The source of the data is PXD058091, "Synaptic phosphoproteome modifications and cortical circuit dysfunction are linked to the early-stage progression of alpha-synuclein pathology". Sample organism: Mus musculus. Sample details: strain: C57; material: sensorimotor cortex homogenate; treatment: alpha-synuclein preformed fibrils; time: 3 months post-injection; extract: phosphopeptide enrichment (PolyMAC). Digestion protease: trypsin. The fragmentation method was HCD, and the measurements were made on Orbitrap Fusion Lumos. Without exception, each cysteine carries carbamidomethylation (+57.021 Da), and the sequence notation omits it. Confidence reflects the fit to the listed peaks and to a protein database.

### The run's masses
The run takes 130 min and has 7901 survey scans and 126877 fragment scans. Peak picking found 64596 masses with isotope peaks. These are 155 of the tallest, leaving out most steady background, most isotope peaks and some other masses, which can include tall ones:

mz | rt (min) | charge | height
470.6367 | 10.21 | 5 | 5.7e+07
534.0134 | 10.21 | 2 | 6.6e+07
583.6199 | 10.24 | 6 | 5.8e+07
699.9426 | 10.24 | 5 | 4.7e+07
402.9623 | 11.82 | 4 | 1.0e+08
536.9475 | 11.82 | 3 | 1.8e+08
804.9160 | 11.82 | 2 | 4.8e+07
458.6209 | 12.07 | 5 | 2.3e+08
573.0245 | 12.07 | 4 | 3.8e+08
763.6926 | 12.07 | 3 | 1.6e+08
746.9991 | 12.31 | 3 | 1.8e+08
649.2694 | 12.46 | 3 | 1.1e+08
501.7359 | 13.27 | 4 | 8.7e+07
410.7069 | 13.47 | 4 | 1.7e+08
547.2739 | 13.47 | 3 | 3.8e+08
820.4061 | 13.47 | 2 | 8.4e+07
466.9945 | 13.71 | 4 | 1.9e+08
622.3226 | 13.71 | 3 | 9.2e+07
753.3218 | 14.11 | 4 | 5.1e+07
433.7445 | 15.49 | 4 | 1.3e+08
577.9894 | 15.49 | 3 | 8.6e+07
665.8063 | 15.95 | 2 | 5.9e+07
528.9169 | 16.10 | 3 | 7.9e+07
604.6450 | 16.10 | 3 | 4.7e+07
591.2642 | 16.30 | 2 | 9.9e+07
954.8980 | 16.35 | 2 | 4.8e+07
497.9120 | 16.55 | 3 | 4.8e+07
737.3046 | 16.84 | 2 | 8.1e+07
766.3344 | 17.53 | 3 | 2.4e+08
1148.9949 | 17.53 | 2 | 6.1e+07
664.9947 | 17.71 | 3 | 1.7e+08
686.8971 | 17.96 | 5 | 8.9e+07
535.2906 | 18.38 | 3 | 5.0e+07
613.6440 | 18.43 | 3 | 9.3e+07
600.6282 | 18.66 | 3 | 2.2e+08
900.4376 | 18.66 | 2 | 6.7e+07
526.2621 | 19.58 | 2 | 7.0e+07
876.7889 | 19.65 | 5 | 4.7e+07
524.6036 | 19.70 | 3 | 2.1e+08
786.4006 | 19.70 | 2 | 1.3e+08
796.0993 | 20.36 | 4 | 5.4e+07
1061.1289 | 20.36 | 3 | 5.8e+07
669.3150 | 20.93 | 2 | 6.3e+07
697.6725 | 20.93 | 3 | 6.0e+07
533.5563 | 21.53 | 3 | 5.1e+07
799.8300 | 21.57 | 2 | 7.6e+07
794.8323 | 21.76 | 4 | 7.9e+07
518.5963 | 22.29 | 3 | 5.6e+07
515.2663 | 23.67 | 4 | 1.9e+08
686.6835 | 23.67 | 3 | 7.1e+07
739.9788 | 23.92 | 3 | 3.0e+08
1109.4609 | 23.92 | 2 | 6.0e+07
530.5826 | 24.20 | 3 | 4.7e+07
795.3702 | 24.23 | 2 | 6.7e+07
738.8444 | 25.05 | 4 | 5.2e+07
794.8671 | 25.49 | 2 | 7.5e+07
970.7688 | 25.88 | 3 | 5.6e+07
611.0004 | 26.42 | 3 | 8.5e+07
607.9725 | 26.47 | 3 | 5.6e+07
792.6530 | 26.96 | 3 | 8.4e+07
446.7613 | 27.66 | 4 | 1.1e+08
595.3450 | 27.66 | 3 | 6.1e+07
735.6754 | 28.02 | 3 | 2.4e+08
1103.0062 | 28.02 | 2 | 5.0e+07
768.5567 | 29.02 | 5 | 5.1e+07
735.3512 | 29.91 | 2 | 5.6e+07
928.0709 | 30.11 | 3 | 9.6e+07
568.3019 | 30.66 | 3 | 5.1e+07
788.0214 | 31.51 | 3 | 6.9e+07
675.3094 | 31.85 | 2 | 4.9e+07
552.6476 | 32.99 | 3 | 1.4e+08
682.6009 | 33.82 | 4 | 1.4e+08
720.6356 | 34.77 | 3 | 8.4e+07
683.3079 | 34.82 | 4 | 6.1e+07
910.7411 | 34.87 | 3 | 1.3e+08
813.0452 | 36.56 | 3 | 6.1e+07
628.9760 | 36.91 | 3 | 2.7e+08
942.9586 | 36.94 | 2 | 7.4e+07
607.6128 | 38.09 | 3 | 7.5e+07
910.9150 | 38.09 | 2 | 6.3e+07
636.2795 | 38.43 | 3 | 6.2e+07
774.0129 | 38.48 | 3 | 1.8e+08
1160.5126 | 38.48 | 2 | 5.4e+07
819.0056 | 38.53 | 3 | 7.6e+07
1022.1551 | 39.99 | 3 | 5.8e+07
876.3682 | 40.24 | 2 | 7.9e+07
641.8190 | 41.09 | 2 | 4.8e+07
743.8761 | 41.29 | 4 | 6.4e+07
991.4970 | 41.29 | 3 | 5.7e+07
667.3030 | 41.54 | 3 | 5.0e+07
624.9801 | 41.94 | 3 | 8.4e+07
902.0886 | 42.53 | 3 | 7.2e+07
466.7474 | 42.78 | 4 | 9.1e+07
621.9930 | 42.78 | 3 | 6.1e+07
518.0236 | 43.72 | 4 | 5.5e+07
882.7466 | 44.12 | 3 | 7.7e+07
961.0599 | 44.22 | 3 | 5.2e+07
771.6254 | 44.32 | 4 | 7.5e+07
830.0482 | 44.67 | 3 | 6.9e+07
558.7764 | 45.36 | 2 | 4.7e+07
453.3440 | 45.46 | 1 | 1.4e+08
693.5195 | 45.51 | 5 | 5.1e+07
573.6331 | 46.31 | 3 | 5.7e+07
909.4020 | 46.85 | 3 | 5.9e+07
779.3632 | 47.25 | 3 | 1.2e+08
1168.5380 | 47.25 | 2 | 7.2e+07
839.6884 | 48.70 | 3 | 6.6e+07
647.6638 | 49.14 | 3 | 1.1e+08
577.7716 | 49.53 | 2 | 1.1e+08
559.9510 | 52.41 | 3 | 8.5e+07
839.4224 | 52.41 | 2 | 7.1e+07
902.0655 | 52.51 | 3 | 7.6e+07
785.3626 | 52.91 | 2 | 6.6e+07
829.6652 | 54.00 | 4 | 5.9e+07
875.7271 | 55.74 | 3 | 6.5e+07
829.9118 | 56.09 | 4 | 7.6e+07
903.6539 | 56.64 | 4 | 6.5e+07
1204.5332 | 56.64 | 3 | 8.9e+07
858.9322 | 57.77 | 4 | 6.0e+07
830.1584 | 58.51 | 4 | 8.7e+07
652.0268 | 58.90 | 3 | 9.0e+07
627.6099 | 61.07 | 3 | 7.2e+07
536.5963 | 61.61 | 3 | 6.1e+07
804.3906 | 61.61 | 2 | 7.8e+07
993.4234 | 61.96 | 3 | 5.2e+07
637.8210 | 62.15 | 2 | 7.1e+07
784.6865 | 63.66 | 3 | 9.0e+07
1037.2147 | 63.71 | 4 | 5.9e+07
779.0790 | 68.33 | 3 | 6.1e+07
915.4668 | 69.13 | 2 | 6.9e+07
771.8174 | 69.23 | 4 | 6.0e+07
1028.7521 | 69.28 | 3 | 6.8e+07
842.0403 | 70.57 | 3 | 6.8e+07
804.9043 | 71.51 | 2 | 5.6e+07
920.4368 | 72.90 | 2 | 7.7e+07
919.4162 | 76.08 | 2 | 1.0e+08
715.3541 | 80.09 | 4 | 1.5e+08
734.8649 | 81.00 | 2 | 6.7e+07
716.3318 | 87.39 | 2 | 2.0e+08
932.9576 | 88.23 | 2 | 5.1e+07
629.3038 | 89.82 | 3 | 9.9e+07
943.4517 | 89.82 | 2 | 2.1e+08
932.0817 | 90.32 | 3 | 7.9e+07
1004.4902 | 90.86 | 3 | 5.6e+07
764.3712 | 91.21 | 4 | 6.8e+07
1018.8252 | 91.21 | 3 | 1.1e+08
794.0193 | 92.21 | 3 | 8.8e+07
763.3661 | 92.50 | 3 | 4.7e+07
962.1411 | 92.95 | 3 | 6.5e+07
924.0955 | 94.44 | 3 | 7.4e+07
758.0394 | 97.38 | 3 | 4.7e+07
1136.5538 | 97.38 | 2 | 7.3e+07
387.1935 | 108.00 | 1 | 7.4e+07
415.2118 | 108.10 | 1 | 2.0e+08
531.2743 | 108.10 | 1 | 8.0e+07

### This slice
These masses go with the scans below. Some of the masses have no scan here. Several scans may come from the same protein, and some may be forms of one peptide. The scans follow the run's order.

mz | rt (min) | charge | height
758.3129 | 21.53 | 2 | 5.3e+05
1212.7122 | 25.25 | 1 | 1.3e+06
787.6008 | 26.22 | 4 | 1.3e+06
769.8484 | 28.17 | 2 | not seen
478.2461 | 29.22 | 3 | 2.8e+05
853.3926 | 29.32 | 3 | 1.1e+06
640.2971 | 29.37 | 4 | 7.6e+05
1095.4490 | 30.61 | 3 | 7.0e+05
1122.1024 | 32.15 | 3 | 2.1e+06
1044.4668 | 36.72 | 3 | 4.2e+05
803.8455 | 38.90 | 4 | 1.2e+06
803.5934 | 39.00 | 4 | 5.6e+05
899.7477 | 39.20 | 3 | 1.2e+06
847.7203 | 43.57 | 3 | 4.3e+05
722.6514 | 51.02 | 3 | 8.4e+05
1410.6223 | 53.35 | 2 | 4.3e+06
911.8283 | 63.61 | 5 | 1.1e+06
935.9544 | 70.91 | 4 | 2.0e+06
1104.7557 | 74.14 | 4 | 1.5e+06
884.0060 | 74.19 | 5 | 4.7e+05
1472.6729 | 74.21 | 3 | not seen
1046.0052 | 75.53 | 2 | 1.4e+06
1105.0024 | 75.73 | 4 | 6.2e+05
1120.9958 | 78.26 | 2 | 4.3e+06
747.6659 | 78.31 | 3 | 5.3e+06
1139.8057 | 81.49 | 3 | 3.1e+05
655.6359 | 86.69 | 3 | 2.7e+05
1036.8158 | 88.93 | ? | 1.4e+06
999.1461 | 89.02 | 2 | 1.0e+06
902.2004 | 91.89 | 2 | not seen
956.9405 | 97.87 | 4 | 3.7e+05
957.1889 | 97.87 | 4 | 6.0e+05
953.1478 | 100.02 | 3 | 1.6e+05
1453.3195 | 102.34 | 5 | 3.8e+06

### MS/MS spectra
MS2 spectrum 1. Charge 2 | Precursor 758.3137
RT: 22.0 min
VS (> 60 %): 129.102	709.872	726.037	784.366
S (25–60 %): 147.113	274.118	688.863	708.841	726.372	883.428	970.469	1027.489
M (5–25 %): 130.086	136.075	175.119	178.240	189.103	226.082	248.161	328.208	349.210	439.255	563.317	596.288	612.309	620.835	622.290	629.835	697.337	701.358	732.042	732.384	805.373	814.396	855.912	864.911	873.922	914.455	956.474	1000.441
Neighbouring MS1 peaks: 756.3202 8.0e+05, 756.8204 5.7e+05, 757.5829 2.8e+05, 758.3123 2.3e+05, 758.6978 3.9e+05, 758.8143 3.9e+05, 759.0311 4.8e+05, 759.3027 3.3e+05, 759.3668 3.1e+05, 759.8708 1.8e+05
Candidates: {"SSS[Phospho]FGSVSTSSTSSK": 0.50, "SS[Phospho]SFGSVSTSSTSSK": 0.25, "S[Phospho]SSFGSVSTSSTSSK": 0.20}
Source protein: Sorting nexin-16 (Snx16, Q8C080)
Explained peaks (best match):
129.102 → y1-H2O
130.086 → y1-NH3
147.113 → y1
596.288 → y6
622.290 → y13-H3PO4²⁺
697.337 → y7
784.366 → y8
883.428 → y9
970.469 → y10
1027.489 → y11

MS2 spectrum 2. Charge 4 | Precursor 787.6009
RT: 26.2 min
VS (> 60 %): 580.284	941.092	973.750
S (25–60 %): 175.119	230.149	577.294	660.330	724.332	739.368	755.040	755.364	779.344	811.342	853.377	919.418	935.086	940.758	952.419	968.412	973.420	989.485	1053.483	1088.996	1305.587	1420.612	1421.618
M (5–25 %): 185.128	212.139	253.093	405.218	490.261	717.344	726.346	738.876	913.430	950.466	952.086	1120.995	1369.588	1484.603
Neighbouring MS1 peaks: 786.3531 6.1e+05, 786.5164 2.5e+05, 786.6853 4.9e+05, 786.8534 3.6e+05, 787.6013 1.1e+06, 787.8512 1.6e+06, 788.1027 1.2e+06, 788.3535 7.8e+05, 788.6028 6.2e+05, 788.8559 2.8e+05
Candidates: {"KTPEGRAS[Phospho]PALGSGHHDGSGDSLEM[Oxidation]SSLDR": 0.85, "KT[Phospho]PEGRASPALGSGHHDGSGDSLEM[Oxidation]SSLDR": 0.05}
Source protein: Mitochondrial import receptor subunit TOM70 (Tomm70, Q9CZW5)
Explained peaks (best match):
175.119 → y1
212.139 → b2-H2O
230.149 → b2
405.218 → b8-H3PO4²⁺
490.261 → y4
577.294 → y5
660.330 → y6-CH4SO
724.332 → y6
779.344 → y15-CH4SO²⁺
811.342 → y15²⁺
853.377 → y7
973.420 → y28³⁺
973.750 → y28³⁺+i
989.485 → y9-CH4SO
1053.483 → y9
1088.996 → y22-CH4SO²⁺
1120.995 → y22²⁺
1305.587 → y13-CH4SO
1369.588 → y13
1420.612 → b28-H2O²⁺
1484.603 → y14

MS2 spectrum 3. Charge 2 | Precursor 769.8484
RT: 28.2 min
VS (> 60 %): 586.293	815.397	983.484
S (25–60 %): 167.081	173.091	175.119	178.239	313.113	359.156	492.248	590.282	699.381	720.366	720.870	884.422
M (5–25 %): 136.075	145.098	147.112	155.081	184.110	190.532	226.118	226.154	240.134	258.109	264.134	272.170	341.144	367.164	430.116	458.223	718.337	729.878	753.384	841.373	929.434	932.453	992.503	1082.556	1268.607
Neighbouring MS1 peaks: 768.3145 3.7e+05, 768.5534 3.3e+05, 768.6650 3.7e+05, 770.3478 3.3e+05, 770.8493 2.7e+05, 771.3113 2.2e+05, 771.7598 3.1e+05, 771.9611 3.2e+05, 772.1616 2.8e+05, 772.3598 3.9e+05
Candidates: {"TAADVVS[Phospho]PGANSVDR": 0.99}
Source protein: OTU domain-containing protein 4 (Otud4, B2RRE7)
Explained peaks:
145.098 → a2
155.081 → b2-H2O
173.091 → b2
175.119 → y1
226.118 → b3-H2O
258.109 → internal AAD
341.144 → b4-H2O
359.156 → b4
458.223 → b5
492.248 → y10-H3PO4²⁺
590.282 → y5
718.337 → y7
815.397 → y8
884.422 → y9-H3PO4
983.484 → y10-H3PO4
1082.556 → y11-H3PO4
1268.607 → y13-H3PO4

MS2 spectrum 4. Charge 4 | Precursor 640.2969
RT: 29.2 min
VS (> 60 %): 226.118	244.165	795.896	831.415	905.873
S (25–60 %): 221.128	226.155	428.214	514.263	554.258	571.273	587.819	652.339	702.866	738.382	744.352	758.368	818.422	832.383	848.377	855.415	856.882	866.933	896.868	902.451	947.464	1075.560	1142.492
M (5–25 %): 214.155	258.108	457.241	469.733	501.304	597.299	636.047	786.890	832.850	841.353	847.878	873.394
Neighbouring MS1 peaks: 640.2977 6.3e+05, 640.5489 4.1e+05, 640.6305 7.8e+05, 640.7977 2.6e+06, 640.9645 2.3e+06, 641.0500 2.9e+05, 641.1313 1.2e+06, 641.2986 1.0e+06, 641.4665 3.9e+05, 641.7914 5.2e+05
Candidates: {"QLTFT[Phospho]AEDSGKESKTPPAEGQEK": 0.20, "QLT[Phospho]FTAEDSGKESKTPPAEGQEK": 0.15, "QLTFTAEDSGKESKT[Phospho]PPAEGQEK": 0.15}
Source protein: Translin-associated protein X (Tsnax, Q9QZE7), if the peptide is right
Explained peaks (best match):
214.155 → a2
428.214 → y8²⁺
469.733 → y9-H2O²⁺
636.047 → p-NH3⁴⁺
758.368 → y7
786.890 → y15²⁺
855.415 → y8

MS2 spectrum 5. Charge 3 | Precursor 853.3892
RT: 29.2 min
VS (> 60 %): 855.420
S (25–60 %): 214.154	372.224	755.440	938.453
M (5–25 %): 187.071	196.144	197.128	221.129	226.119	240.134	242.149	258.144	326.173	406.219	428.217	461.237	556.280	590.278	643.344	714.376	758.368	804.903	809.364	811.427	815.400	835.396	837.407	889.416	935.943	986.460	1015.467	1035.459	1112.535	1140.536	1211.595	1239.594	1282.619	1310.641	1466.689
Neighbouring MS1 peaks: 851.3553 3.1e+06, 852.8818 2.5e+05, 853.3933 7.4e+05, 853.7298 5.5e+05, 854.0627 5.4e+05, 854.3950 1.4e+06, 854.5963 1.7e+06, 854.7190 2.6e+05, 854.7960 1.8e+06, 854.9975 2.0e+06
Candidates: {"QLTFTAEDSGKESKT[Phospho]PPAEGQEK": 0.80, "QLTFTAEDSGKES[Phospho]KTPPAEGQEK": 0.05}
Source protein: Translin-associated protein X (Tsnax, Q9QZE7)
Explained peaks (best match):
187.071 → internal EG
214.154 → a2
242.149 → b2
258.144 → y2-H2O
326.173 → b3-NH3
428.217 → y8²⁺
461.237 → y4
590.278 → y5
758.368 → y7
837.407 → y8-H2O
855.420 → y8
938.453 → y9-H3PO4
1282.619 → y12-H3PO4

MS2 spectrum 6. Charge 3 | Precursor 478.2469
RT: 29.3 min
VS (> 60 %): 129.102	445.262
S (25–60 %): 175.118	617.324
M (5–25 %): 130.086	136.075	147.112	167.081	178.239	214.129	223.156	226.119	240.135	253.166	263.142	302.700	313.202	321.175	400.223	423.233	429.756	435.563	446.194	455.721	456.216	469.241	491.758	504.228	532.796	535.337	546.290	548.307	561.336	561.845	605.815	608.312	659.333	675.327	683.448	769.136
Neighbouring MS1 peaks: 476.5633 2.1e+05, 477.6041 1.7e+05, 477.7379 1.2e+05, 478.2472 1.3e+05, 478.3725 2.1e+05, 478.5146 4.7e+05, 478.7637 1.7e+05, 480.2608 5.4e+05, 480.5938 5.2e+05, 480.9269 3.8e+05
Candidates: unknown

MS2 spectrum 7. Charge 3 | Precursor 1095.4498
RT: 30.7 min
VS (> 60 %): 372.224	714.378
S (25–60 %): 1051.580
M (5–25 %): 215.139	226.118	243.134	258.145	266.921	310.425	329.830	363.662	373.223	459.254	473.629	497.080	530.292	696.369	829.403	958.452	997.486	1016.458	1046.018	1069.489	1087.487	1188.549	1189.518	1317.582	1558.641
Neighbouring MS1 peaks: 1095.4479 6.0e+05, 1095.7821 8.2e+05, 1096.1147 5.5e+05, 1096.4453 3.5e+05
Candidates: {"ELVGDTGSQEGDNEQPS[Phospho]GSETEEDPSASPQK": 0.50, "ELVGDTGSQEGDNEQPSGS[Phospho]ETEEDPSASPQK": 0.20, "ELVGDTGS[Phospho]QEGDNEQPSGSETEEDPSASPQK": 0.15, "ELVGDT[Phospho]GSQEGDNEQPSGSETEEDPSASPQK": 0.05}
Source protein: Small integral membrane protein 13 (Smim13, E9Q942)
Explained peaks (best match):
215.139 → a2
226.118 → internal QP
243.134 → b2
258.145 → y2-NH3
372.224 → y3
459.254 → y4
530.292 → y5
696.369 → y7-H2O
714.378 → y7
829.403 → y8
958.452 → y9
1016.458 → b10
1069.489 → y10-H2O
1087.487 → y10
1188.549 → y11
1317.582 → y12

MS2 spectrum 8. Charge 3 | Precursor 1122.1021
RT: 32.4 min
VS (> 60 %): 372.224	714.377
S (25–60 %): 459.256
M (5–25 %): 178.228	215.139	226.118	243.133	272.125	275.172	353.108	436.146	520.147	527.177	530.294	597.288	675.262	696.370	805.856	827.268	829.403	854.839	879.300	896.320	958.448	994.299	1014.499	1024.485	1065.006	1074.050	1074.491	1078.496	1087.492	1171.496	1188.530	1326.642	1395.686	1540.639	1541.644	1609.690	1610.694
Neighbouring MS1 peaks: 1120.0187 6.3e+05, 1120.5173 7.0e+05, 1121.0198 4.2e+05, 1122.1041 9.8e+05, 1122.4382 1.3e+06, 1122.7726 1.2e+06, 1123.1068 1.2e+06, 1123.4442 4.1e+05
Candidates: {"ELVGDTGS[Phospho]QEGDNEQPS[Phospho]GSETEEDPSASPQK": 0.25, "ELVGDTGS[Phospho]QEGDNEQPSGS[Phospho]ETEEDPSASPQK": 0.25, "ELVGDTGSQEGDNEQPS[Phospho]GS[Phospho]ETEEDPSASPQK": 0.15, "ELVGDT[Phospho]GSQEGDNEQPS[Phospho]GSETEEDPSASPQK": 0.10}
Source protein: Small integral membrane protein 13 (Smim13, E9Q942), if the peptide is right
Explained peaks (best match):
215.139 → a2
226.118 → internal QP
243.133 → b2
272.125 → internal VGD
275.172 → y2
372.224 → y3
459.256 → y4
530.294 → y5
597.288 → b6-H2O
696.370 → y7-H2O
714.377 → y7
829.403 → y8
854.839 → y16-NH3²⁺
958.448 → y9
1087.492 → y10
1188.530 → y11
1541.644 → b15-H3PO4

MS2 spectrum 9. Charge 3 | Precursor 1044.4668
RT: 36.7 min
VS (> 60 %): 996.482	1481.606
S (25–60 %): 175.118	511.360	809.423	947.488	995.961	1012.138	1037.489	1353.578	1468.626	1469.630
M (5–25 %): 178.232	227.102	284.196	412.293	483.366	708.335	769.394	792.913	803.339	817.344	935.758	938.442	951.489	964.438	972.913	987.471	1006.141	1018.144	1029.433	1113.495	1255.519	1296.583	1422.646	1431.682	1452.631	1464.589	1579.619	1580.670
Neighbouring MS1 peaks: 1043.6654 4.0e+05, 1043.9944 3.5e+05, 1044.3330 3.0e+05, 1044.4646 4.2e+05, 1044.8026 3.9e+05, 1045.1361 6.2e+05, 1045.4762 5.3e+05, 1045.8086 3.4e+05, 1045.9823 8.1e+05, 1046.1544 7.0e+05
Candidates: {"KTPEGRAS[Phospho]PALGSGHHDGSGDSLEMSSLDR": 0.45, "KT[Phospho]PEGRASPALGSGHHDGSGDSLEMSSLDR": 0.40, "KTPEGRASPALGS[Phospho]GHHDGSGDSLEMSSLDR": 0.05}
Source protein: Mitochondrial import receptor subunit TOM70 (Tomm70, Q9CZW5)
Explained peaks (best match):
175.118 → y1
708.335 → y6
803.339 → y15²⁺
809.423 → b8-H3PO4
1037.489 → y9
1296.583 → y12
1353.578 → y13
1468.626 → y14
1469.630 → y14+i

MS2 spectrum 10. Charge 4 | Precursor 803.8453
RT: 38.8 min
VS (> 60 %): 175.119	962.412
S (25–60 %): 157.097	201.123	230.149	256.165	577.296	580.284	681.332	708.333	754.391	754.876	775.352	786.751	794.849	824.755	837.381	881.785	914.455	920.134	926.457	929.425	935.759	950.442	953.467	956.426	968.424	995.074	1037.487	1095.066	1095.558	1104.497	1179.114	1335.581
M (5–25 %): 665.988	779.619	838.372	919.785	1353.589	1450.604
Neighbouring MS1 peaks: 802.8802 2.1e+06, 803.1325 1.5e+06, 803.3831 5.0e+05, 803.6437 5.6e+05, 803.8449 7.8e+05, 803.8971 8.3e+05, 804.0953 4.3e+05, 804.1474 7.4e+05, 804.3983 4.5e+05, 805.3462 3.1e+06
Candidates: {"KTPEGRAS[Phospho]PALGSGHHDGS[Phospho]GDSLEMSSLDR selected as M+1": 0.60, "KTPEGRAS[Phospho]PALGS[Phospho]GHHDGSGDSLEMSSLDR selected as M+1": 0.10, "KTPEGRASPALGS[Phospho]GHHDGS[Phospho]GDSLEMSSLDR selected as M+1": 0.10}
Source protein: Mitochondrial import receptor subunit TOM70 (Tomm70, Q9CZW5), if the peptide is right
Explained peaks (best match):
175.119 → y1
230.149 → b2
577.296 → y5
708.333 → y6
837.381 → y7
950.442 → y8
1037.487 → y9
1335.581 → y13-H3PO4
1450.604 → y14-H3PO4

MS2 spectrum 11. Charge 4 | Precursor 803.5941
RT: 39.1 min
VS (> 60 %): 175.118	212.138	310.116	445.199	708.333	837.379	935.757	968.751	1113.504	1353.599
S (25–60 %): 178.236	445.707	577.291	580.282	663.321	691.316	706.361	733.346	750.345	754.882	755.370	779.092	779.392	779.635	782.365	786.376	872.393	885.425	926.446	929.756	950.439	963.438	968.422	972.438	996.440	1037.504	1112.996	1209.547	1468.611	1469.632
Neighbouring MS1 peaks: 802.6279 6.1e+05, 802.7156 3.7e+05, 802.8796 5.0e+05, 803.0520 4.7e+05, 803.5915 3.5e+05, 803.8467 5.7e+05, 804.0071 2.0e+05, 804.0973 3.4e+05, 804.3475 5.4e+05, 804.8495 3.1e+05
Candidates: {"KT[Phospho]PEGRAS[Phospho]PALGSGHHDGSGDSLEMSSLDR": 0.90}
Source protein: Mitochondrial import receptor subunit TOM70 (Tomm70, Q9CZW5)
Explained peaks:
175.118 → y1
212.138 → b2-H3PO4
310.116 → b2
445.199 → b8-H3PO4²⁺
577.291 → y5
691.316 → y6-NH3
708.333 → y6
779.092 → p-H3PO4⁴⁺
837.379 → y7
1037.504 → y9
1112.996 → y22²⁺
1113.504 → y22²⁺+i
1209.547 → y11
1353.599 → y13
1468.611 → y14
1469.632 → b14

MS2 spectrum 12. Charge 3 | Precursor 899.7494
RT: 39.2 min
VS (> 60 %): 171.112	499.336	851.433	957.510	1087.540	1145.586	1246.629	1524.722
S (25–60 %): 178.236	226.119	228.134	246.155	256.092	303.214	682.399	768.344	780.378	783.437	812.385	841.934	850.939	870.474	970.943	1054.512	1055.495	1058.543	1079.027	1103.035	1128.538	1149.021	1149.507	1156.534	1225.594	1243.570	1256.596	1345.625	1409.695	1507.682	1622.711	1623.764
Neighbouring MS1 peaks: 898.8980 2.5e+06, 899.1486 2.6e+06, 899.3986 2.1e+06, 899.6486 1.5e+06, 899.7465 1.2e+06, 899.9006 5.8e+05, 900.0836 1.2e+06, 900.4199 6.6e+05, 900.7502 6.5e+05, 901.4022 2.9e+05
Candidates: {"VAGSEGSSSTLVDYTSTSSTGGS[Phospho]PVRK": 0.99}
Source protein: E3 ubiquitin-protein ligase RBBP6 (Rbbp6, P97868)
Explained peaks:
171.112 → b2
228.134 → b3
303.214 → y2
499.336 → y4
682.399 → y7-H3PO4
780.378 → y7
870.474 → y9-H3PO4
957.510 → y10-H3PO4
1055.495 → y10
1145.586 → y12-H3PO4
1156.534 → y11
1243.570 → y12
1409.695 → y14-H3PO4
1507.682 → y14
1524.722 → y15-H3PO4
1622.711 → y15

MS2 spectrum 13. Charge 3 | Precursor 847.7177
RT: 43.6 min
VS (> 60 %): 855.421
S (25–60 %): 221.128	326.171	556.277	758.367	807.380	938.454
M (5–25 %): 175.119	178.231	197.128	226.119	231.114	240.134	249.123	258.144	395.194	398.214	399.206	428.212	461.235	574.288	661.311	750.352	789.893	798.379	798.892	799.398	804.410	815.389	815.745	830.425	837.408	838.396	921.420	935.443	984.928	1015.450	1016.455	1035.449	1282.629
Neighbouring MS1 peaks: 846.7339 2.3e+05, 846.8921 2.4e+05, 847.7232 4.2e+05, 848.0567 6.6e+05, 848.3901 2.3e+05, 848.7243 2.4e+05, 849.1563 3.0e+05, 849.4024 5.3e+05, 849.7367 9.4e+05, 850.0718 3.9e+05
Candidates: {"[Gln->pyro-Glu]-QLTFTAEDSGKESKT[Phospho]PPAEGQEK": 0.75, "[Gln->pyro-Glu]-QLTFTAEDSGKES[Phospho]KTPPAEGQEK": 0.10, "[Gln->pyro-Glu]-QLTFTAEDS[Phospho]GKESKTPPAEGQEK": 0.05}
Source protein: Translin-associated protein X (Tsnax, Q9QZE7)
Explained peaks (best match):
197.128 → a2
221.128 → internal TF-CO
231.114 → internal TF-H2O
249.123 → internal TF
258.144 → y2-H2O
326.171 → b3
395.194 → internal PPAE
428.212 → y8²⁺
461.235 → y4
556.277 → b5-H2O
574.288 → b5
661.311 → y6
758.367 → y7
837.408 → y8-H2O
838.396 → y8-NH3
855.421 → y8
935.443 → y18-H3PO4²⁺
938.454 → y9-H3PO4
1282.629 → y12-H3PO4

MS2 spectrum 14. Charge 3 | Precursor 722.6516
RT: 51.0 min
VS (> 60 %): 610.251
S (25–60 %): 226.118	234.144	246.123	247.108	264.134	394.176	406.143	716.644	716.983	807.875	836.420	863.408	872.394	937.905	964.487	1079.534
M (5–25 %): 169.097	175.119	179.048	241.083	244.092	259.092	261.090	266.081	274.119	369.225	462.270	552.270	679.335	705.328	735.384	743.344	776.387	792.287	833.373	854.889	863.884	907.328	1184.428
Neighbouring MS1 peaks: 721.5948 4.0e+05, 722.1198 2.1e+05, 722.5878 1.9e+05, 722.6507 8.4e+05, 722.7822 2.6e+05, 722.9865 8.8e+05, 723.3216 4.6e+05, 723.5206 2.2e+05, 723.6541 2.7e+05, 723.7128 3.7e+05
Candidates: {"QYMEEENYDKIISECSK": 0.99}
Source protein: Mitochondrial import receptor subunit TOM70 (Tomm70, Q9CZW5)
Explained peaks:
234.144 → y2
241.083 → internal EE-H2O
244.092 → internal EN
259.092 → internal EE
261.090 → internal ME
264.134 → a2
274.119 → b2-H2O
394.176 → y3
406.143 → b3-NH3
610.251 → y5
705.328 → y6-H2O
716.644 → p-H2O³⁺
716.983 → p-NH3³⁺
743.344 → y12²⁺
792.287 → b6-H2O
807.875 → y13²⁺
836.420 → y7
863.884 → y14-NH3²⁺
872.394 → y14²⁺
907.328 → b7-NH3
937.905 → y15²⁺
1079.534 → y9
1184.428 → b9-H2O

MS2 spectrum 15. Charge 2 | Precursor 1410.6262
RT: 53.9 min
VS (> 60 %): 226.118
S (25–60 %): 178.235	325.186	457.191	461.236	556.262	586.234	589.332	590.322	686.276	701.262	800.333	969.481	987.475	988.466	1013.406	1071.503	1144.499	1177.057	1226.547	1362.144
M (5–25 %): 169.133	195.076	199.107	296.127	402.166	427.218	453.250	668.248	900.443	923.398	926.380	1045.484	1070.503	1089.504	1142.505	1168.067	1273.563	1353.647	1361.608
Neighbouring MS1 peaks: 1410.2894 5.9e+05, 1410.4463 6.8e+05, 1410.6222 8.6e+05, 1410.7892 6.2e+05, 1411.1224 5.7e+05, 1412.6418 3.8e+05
Candidates: {"S[Phospho]HSESASPSALSSSPNNLSPTGWSQPK": 0.40, "SHSESASPSALSSS[Phospho]PNNLSPTGWSQPK": 0.05}
Source protein: RAF proto-oncogene serine/threonine-protein kinase (Raf1, Q99N57), if the peptide is right
Explained peaks (best match):
900.443 → y8
923.398 → b10-H3PO4
969.481 → y9-H2O
987.475 → y9

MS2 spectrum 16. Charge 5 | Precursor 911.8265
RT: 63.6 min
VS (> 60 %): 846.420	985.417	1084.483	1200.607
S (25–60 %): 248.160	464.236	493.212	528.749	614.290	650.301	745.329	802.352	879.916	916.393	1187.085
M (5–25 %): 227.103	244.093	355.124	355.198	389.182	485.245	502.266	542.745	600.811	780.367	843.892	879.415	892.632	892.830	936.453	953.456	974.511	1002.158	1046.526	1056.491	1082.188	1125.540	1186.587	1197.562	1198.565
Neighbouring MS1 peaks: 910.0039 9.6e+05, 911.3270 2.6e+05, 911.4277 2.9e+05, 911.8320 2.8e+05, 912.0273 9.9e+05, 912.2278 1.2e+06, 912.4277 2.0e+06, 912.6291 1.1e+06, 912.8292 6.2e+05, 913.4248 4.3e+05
Candidates: {"NRDVEMGNS[Phospho]VIEENEMKKPYQLIAQDNEPEKPVADSETK": 0.90}
Source protein: Excitatory amino acid transporter 1 (Slc1a3, P56564)
Explained peaks:
227.103 → internal EP
244.093 → internal EN
248.160 → y2
355.198 → internal PEK
389.182 → internal EMK
464.236 → y4
485.245 → b4
493.212 → b9-H3PO4²⁺
502.266 → internal PYQL
542.745 → b10-H3PO4²⁺
600.811 → y11²⁺
614.290 → b5
650.301 → y6
745.329 → b6
802.352 → b7
843.892 → y15²⁺
846.420 → y8
879.415 → y16²⁺
879.916 → y16²⁺+i
916.393 → b8
974.511 → y9
985.417 → b9-H3PO4
1084.483 → b10-H3PO4
1186.587 → y21²⁺
1187.085 → y21²⁺+i
1197.562 → b11-H3PO4
1198.565 → b11-H3PO4+i
1200.607 → y11

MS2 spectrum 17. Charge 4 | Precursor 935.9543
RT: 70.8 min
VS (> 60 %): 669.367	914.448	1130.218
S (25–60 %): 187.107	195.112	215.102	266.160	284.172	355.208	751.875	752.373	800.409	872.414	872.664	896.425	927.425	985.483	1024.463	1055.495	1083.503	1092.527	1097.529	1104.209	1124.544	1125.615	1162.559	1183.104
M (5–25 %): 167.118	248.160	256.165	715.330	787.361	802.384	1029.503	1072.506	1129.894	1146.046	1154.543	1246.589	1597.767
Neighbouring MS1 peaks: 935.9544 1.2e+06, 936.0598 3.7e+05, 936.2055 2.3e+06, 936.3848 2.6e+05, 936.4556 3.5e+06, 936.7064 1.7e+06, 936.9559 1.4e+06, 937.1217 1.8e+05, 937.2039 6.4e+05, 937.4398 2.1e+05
Candidates: {"AAIPPPVYEEPDRPRS[Phospho]PTGPSNSFLANMGGTVAHK": 0.55, "AAIPPPVYEEPDRPRSPTGPS[Phospho]NSFLANMGGTVAHK": 0.10, "AAIPPPVYEEPDRPRSPTGPSNS[Phospho]FLANMGGTVAHK": 0.10, "AAIPPPVYEEPDRPRSPT[Phospho]GPSNSFLANMGGTVAHK": 0.10}
Source protein: Splicing factor 45 (Rbm17, Q8JZX4)
Explained peaks (best match):
256.165 → b3
266.160 → y2-H2O
284.172 → y2
355.208 → y3
669.367 → y7
715.330 → internal PPVYEE
800.409 → y8
914.448 → y9
985.483 → y10
1162.559 → y32³⁺

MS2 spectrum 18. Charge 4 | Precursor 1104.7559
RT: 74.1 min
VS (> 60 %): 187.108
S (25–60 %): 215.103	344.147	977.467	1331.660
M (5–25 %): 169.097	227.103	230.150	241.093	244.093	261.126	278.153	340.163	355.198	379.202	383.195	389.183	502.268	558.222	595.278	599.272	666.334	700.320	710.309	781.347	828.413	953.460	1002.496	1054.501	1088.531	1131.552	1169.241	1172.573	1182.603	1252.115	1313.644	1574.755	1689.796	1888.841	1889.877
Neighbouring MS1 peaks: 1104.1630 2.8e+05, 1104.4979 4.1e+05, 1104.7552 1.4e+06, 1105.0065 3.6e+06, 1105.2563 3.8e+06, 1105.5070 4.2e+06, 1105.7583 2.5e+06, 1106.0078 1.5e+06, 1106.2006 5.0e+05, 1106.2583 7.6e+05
Candidates: {"DVEMGNS[Phospho]VIEENEMKKPYQLIAQDNEPEKPVADSETKM": 0.85}
Source protein: Excitatory amino acid transporter 1 (Slc1a3, P56564)
Explained peaks:
187.108 → a2
215.103 → b2
227.103 → internal EP
230.150 → internal TK
244.093 → internal EN
261.126 → y2-NH3
278.153 → y2
344.147 → b3
355.198 → internal PEK
379.202 → y3
383.195 → internal PVAD
389.183 → internal PYQ
502.268 → internal PYQL
595.278 → y5
599.272 → internal PVADSE
666.334 → y12²⁺
710.309 → y6
781.347 → y7
977.467 → y9
1088.531 → y10-NH3
1252.115 → y22²⁺
1313.644 → y12-H2O
1331.660 → y12
1574.755 → y14
1689.796 → y15
1888.841 → y17

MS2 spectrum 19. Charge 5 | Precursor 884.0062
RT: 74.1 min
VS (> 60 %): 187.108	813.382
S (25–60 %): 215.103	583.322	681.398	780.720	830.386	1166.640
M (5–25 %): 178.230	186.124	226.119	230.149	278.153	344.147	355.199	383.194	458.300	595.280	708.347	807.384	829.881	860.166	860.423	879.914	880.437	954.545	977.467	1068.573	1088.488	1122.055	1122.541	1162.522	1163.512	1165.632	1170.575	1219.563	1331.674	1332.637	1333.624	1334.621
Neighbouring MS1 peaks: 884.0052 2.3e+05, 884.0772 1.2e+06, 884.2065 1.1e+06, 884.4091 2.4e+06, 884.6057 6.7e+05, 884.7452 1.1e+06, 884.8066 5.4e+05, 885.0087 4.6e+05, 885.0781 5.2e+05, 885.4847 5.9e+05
Candidates: {"DVEMGNS[Phospho]VIEENEMKKPYQLIAQDNEPEKPVADSETKM": 0.40, "DVEMGNSVIEENEMKKPY[Phospho]QLIAQDNEPEKPVADSETKM": 0.20}
Source protein: Excitatory amino acid transporter 1 (Slc1a3, P56564), if the peptide is right
Explained peaks (best match):
187.108 → a2
215.103 → b2
278.153 → y2
344.147 → b3
355.199 → internal PEK
383.194 → internal PVAD
595.280 → y5
977.467 → y9
1122.055 → y20²⁺

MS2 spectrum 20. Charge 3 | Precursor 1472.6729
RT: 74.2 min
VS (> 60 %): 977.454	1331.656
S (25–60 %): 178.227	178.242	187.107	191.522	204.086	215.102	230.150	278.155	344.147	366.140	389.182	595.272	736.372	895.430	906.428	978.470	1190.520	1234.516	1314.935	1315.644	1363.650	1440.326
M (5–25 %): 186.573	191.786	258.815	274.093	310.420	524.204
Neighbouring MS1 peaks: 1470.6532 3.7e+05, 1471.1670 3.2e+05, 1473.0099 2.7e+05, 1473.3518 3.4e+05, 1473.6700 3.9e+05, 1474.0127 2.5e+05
Same neutral mass as scan 18, at another charge and at about the same time. The peaks in common include scan 18's b2, b3, y2, y5, y9 and y12.
Candidates: {"DVEMGNS[Phospho]VIEENEMKKPYQLIAQDNEPEKPVADSETKM": 0.55}
Source protein: Excitatory amino acid transporter 1 (Slc1a3, P56564), if the peptide is right
Explained peaks:
187.107 → a2
215.102 → b2
278.155 → y2
344.147 → b3
389.182 → internal PYQ
595.272 → y5
977.454 → y9
1331.656 → y12

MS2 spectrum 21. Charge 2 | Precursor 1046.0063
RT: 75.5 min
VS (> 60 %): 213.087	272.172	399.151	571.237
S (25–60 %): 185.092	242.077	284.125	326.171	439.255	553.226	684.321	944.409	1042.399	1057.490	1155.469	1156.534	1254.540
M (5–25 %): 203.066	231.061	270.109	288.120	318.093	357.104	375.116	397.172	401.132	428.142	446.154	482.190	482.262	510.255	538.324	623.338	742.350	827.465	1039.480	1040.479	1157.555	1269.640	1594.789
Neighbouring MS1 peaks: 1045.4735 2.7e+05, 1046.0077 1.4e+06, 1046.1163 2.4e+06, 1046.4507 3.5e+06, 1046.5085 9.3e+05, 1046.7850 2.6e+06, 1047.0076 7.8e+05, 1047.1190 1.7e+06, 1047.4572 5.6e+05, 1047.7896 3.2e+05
Candidates: {"LTPSPDIIVLSDNEASS[Phospho]PR": 0.85}
Source protein: Transcriptional repressor p66-beta (Gatad2b, Q8VHR5)
Explained peaks:
270.109 → internal EAS-H2O
272.172 → y2
288.120 → internal EAS
326.171 → internal PDI
397.172 → internal PSPD
439.255 → internal PDII
446.154 → internal SDNE
510.255 → internal PSPDI
538.324 → internal PDIIV
623.338 → internal PSPDII
684.321 → y12²⁺
742.350 → y7-H3PO4
944.409 → y9-H3PO4
1042.399 → y9
1057.490 → y10-H3PO4
1155.469 → y10
1254.540 → y11
1269.640 → y12-H3PO4
1594.789 → y15-H3PO4

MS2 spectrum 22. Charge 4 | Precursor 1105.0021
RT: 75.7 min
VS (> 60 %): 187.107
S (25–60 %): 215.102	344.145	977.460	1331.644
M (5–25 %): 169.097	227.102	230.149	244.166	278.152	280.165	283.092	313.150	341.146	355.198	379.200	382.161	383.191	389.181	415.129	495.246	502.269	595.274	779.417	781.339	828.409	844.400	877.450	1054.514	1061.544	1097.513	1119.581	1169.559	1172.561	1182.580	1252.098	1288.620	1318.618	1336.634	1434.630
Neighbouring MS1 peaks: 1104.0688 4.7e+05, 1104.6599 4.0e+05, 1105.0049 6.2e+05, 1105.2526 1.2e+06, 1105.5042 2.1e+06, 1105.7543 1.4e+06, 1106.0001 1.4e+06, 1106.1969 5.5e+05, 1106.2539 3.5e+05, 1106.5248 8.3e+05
Candidates: {"DVEMGNS[Phospho]VIEENEMKKPYQLIAQDNEPEKPVADSETKM selected as M+1": 0.50}
Source protein: Excitatory amino acid transporter 1 (Slc1a3, P56564), if the peptide is right
Explained peaks:
187.107 → a2
215.102 → b2
227.102 → internal EP
230.149 → internal TK
278.152 → y2
341.146 → internal NEP
344.145 → b3
355.198 → internal PEK
379.200 → y3
383.191 → internal PVAD
389.181 → internal EMK
502.269 → internal PYQL
595.274 → y5
781.339 → y7
977.460 → y9
1252.098 → y22²⁺
1331.644 → y12

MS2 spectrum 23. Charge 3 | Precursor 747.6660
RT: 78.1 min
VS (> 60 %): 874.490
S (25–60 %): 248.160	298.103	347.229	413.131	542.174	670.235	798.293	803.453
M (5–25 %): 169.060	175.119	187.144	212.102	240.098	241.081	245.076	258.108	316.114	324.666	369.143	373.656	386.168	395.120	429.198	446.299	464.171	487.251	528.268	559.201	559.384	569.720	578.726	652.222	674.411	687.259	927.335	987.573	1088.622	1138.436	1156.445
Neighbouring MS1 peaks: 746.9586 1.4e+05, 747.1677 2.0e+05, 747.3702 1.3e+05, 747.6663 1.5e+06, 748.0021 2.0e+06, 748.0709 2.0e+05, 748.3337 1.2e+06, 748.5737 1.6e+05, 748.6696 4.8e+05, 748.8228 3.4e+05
Candidates: {"[Acetyl]-S[Phospho]GEDEQQEQTIAEDLVVTK": 0.99}
Source protein: Proliferation-associated protein 2G4 (Pa2g4, P50580)
Explained peaks:
169.060 → b2-H3PO4
240.098 → internal EQ-H2O
245.076 → internal ED
248.160 → y2
258.108 → internal EQ
298.103 → b3-H3PO4
316.114 → internal AED
347.229 → y3
386.168 → internal EQQ
413.131 → b4-H3PO4
429.198 → internal IAED
446.299 → y4
542.174 → b5-H3PO4
559.384 → y5
670.235 → b6-H3PO4
674.411 → y6
798.293 → b7-H3PO4
803.453 → y7
874.490 → y8
927.335 → b8-H3PO4
987.573 → y9
1088.622 → y10
1156.445 → b10-H3PO4

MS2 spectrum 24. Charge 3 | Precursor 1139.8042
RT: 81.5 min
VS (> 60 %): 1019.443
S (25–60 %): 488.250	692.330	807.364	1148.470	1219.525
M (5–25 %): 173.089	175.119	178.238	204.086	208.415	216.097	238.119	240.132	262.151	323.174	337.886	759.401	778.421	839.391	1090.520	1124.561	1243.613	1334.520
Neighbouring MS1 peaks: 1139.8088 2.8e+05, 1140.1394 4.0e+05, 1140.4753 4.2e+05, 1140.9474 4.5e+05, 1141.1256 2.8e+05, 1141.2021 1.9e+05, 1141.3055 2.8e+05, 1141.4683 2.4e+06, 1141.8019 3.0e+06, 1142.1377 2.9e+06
Candidates: {"SQLQALHIGMDS[Phospho]SSIGS[Phospho]GPGDAEPDDGFPESR": 0.15, "SQLQALHIGMDSS[Phospho]SIGS[Phospho]GPGDAEPDDGFPESR": 0.15, "SQLQALHIGMDSSS[Phospho]IGS[Phospho]GPGDAEPDDGFPESR": 0.15, "SQLQALHIGMDS[Phospho]SS[Phospho]IGSGPGDAEPDDGFPESR": 0.15}
Source protein: Rho-associated protein kinase 2 (Rock2, P70336), if the peptide is right
Explained peaks (best match):
175.119 → y1
216.097 → b2
262.151 → y2
488.250 → y4
692.330 → y6
778.421 → b7
807.364 → y7
1019.443 → y9
1219.525 → y11

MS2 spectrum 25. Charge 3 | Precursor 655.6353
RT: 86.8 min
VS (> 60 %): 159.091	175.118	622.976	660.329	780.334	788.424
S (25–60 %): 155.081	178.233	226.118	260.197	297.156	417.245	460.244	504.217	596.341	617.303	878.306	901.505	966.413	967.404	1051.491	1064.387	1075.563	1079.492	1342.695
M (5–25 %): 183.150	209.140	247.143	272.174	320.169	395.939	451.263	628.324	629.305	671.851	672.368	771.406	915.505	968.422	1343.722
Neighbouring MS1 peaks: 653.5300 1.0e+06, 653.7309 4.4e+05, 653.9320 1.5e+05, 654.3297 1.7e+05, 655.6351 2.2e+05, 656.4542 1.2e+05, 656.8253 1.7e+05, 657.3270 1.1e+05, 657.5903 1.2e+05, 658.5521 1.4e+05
Candidates: {"RYS[Phospho]DFEWLKNELER": 0.99}
Source protein: Sorting nexin-12 (Snx12, O70493)
Explained peaks:
159.091 → W immonium
175.118 → y1
320.169 → b2
417.245 → y3
504.217 → b4-H3PO4
622.976 → p-H3PO4³⁺
660.329 → y5
780.334 → b6-H3PO4
788.424 → y6
878.306 → b6
901.505 → y7
966.413 → b7-H3PO4
1064.387 → b7
1079.492 → b8-H3PO4

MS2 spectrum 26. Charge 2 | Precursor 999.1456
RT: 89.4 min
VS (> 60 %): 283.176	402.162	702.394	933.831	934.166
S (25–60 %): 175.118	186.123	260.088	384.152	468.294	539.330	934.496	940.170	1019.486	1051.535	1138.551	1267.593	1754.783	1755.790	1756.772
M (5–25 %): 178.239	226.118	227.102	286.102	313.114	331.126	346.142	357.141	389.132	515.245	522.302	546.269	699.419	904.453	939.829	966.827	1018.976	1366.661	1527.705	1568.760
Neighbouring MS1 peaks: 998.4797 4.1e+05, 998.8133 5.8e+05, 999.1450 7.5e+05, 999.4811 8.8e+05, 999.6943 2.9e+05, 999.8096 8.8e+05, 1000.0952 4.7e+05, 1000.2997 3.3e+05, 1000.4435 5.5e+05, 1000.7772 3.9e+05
Candidates: no peptide assigned

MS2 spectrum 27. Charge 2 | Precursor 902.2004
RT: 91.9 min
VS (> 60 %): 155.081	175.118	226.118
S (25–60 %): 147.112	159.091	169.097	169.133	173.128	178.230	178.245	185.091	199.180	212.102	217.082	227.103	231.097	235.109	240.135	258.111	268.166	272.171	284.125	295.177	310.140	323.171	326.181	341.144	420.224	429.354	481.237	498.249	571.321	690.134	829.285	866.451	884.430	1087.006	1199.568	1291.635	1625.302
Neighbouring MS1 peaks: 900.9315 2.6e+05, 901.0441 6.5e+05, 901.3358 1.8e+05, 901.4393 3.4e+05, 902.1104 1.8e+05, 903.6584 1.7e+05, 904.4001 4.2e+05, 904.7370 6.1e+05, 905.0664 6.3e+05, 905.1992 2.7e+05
Candidates: unassigned

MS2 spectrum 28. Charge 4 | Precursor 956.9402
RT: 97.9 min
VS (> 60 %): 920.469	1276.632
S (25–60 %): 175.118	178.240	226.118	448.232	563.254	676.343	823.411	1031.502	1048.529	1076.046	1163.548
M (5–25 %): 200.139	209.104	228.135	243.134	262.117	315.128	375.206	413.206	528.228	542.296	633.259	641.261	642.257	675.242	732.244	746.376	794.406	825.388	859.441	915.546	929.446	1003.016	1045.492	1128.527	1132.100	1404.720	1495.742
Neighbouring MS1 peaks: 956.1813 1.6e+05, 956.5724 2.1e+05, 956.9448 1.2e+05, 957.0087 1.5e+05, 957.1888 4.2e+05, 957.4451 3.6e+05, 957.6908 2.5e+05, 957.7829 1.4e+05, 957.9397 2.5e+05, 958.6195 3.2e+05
Candidates: {"S[Phospho]KDEEADSDNYEVLFNLEELKLDQPFIDCIR": 0.55, "SKDEEADS[Phospho]DNYEVLFNLEELKLDQPFIDCIR": 0.30, "SKDEEADSDNY[Phospho]EVLFNLEELKLDQPFIDCIR": 0.05}
Source protein: Prolyl endopeptidase-like (Prepl, Q8C167)
Explained peaks (best match):
175.118 → y1
200.139 → internal NL-CO
226.118 → internal QP
228.135 → internal NL
243.134 → internal LE
262.117 → internal FN
448.232 → y3
563.254 → y4
676.343 → y5
732.244 → b12²⁺
823.411 → y6
920.469 → y7
1031.502 → y8-NH3
1048.529 → y8
1132.100 → y18²⁺
1163.548 → y9
1276.632 → y10
1404.720 → y11

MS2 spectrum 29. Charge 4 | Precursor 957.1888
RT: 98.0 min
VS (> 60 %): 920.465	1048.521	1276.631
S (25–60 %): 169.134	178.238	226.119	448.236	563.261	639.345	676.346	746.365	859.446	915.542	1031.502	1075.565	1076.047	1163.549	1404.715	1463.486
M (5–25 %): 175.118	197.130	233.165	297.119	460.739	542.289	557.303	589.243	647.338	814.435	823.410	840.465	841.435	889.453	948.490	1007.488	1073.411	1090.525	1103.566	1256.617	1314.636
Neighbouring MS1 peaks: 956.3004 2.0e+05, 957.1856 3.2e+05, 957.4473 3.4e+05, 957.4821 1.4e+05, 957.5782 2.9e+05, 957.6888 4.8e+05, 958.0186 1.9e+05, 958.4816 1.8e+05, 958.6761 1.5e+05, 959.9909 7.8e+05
Candidates: {"SKDEEADS[Phospho]DNYEVLFNLEELKLDQPFIDCIR selected as M+1": 0.55, "SKDEEADS[Phospho]DNYEVLFN[Deamidated]LEELKLDQPFIDCIR": 0.20, "S[Phospho]KDEEADSDNYEVLFNLEELKLDQPFIDCIR selected as M+1": 0.10}
Source protein: Prolyl endopeptidase-like (Prepl, Q8C167)
Explained peaks (best match):
175.118 → y1
226.119 → internal QP
448.236 → y3
460.739 → y7²⁺
563.261 → y4
589.243 → b5
676.346 → y5
823.410 → y6
920.465 → y7
1031.502 → y8-NH3
1048.521 → y8
1073.411 → b10-H3PO4
1075.565 → y17²⁺
1163.549 → y9
1276.631 → y10
1404.715 → y11
1463.486 → b12

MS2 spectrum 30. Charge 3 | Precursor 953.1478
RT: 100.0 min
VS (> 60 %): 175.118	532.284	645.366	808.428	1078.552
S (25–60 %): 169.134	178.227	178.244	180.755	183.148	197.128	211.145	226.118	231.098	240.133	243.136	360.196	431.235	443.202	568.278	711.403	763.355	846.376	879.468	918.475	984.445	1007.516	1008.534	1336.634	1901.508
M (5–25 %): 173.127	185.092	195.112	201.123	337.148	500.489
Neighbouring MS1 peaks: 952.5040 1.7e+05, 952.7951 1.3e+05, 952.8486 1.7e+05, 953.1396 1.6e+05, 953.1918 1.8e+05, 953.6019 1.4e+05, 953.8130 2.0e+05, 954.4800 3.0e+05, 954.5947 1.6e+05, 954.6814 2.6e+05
Candidates: {"CGMTTVLTLTGVSSLEEAQAYLTAGQR": 0.90}
Source protein: SH3 domain-binding protein 1 (Gm49510, A0A2R8W6I7)
Explained peaks:
173.127 → internal TV-CO
175.118 → y1
201.123 → internal TV
360.196 → y3
431.235 → y4
532.284 → y5
645.366 → y6
763.355 → b7
808.428 → y7
846.376 → b8-H2O
879.468 → y8
1007.516 → y9
1078.552 → y10
1336.634 → y12

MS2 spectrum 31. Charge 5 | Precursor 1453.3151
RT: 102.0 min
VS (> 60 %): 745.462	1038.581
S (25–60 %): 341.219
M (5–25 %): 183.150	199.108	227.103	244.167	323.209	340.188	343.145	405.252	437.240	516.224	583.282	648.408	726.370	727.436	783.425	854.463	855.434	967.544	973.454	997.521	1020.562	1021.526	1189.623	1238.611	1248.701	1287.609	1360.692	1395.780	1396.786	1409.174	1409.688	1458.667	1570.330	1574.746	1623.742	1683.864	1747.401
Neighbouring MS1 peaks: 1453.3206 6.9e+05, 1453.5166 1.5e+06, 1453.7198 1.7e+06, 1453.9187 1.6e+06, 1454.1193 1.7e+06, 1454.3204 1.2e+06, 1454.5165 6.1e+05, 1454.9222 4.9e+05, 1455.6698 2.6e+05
Candidates: no reliable match

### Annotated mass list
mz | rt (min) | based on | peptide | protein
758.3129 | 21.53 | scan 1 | SSS[Phospho]FGSVSTSSTSSK (site uncertain) | Snx16
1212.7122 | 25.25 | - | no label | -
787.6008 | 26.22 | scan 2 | KTPEGRAS[Phospho]PALGSGHHDGSGDSLEM[Oxidation]SSLDR (site uncertain) | Tomm70
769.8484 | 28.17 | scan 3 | TAADVVS[Phospho]PGANSVDR | Otud4
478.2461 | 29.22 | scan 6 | no label | -
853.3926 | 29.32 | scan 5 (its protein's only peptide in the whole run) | QLTFTAEDSGKESKT[Phospho]PPAEGQEK (site uncertain) | Tsnax (rests on one peptide)
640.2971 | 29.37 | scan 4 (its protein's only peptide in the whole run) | QLTFT[Phospho]AEDSGKESKTPPAEGQEK (only a guess) | Tsnax, if the peptide is right (rests on one peptide)
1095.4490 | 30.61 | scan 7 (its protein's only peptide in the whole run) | ELVGDTGSQEGDNEQPS[Phospho]GSETEEDPSASPQK (site uncertain) | Smim13 (rests on one peptide)
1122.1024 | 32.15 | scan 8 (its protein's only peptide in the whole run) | ELVGDTGS[Phospho]QEGDNEQPS[Phospho]GSETEEDPSASPQK (only a guess) | Smim13, if the peptide is right (rests on one peptide)
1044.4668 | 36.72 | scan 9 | KTPEGRAS[Phospho]PALGSGHHDGSGDSLEMSSLDR (site uncertain) | Tomm70
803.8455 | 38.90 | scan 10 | KTPEGRAS[Phospho]PALGSGHHDGS[Phospho]GDSLEMSSLDR selected as M+1 (uncertain) | Tomm70, if the peptide is right
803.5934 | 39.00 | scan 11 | KT[Phospho]PEGRAS[Phospho]PALGSGHHDGSGDSLEMSSLDR | Tomm70
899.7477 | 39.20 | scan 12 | VAGSEGSSSTLVDYTSTSSTGGS[Phospho]PVRK | Rbbp6
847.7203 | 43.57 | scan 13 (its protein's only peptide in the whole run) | [Gln->pyro-Glu]-QLTFTAEDSGKESKT[Phospho]PPAEGQEK (site uncertain) | Tsnax (rests on one peptide)
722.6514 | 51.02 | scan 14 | QYMEEENYDKIISECSK | Tomm70
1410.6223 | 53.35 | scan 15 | S[Phospho]HSESASPSALSSSPNNLSPTGWSQPK (only a guess) | Raf1, if the peptide is right
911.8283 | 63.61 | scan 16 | NRDVEMGNS[Phospho]VIEENEMKKPYQLIAQDNEPEKPVADSETK | Slc1a3
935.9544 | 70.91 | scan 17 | AAIPPPVYEEPDRPRS[Phospho]PTGPSNSFLANMGGTVAHK (site uncertain) | Rbm17
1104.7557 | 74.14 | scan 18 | DVEMGNS[Phospho]VIEENEMKKPYQLIAQDNEPEKPVADSETKM | Slc1a3
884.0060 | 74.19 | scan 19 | DVEMGNS[Phospho]VIEENEMKKPYQLIAQDNEPEKPVADSETKM (only a guess) | Slc1a3, if the peptide is right
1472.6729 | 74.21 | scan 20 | DVEMGNS[Phospho]VIEENEMKKPYQLIAQDNEPEKPVADSETKM (uncertain) | Slc1a3, if the peptide is right
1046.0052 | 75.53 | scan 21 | LTPSPDIIVLSDNEASS[Phospho]PR | Gatad2b
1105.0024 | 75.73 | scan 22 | DVEMGNS[Phospho]VIEENEMKKPYQLIAQDNEPEKPVADSETKM selected as M+1 (only a guess) | Slc1a3, if the peptide is right
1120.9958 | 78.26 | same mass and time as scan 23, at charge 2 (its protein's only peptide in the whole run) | [Acetyl]-S[Phospho]GEDEQQEQTIAEDLVVTK | Pa2g4 (rests on one peptide)
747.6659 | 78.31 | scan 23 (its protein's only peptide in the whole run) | [Acetyl]-S[Phospho]GEDEQQEQTIAEDLVVTK | Pa2g4 (rests on one peptide)
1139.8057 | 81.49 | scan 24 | SQLQALHIGMDS[Phospho]SSIGS[Phospho]GPGDAEPDDGFPESR (only a guess) | Rock2, if the peptide is right
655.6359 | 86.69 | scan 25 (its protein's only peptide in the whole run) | RYS[Phospho]DFEWLKNELER | Snx12 (rests on one peptide)
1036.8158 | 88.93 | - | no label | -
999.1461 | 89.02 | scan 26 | no label | -
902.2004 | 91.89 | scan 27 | no label | -
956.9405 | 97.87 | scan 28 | S[Phospho]KDEEADSDNYEVLFNLEELKLDQPFIDCIR (site uncertain) | Prepl
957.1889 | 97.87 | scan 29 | SKDEEADS[Phospho]DNYEVLFNLEELKLDQPFIDCIR selected as M+1 (modification uncertain) | Prepl
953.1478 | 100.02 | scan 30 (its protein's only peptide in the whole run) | CGMTTVLTLTGVSSLEEAQAYLTAGQR | SH3 domain-binding protein 1 (A0A2R8W6I7) (rests on one peptide)
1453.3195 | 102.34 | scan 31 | no label | -

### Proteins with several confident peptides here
- Scans 2, 9, 11 and 14: 2 peptides of Mitochondrial import receptor subunit TOM70 (Tomm70, Q9CZW5). These scans cover residues 87-116 and 306-322 of its 611 residues. Scan 10 may belong here too.
- Scans 16 and 18: 2 peptides of Excitatory amino acid transporter 1 (Slc1a3, P56564). These scans cover residues 504-543 of its 543 residues. Scans 19, 20 and 22 may belong here too.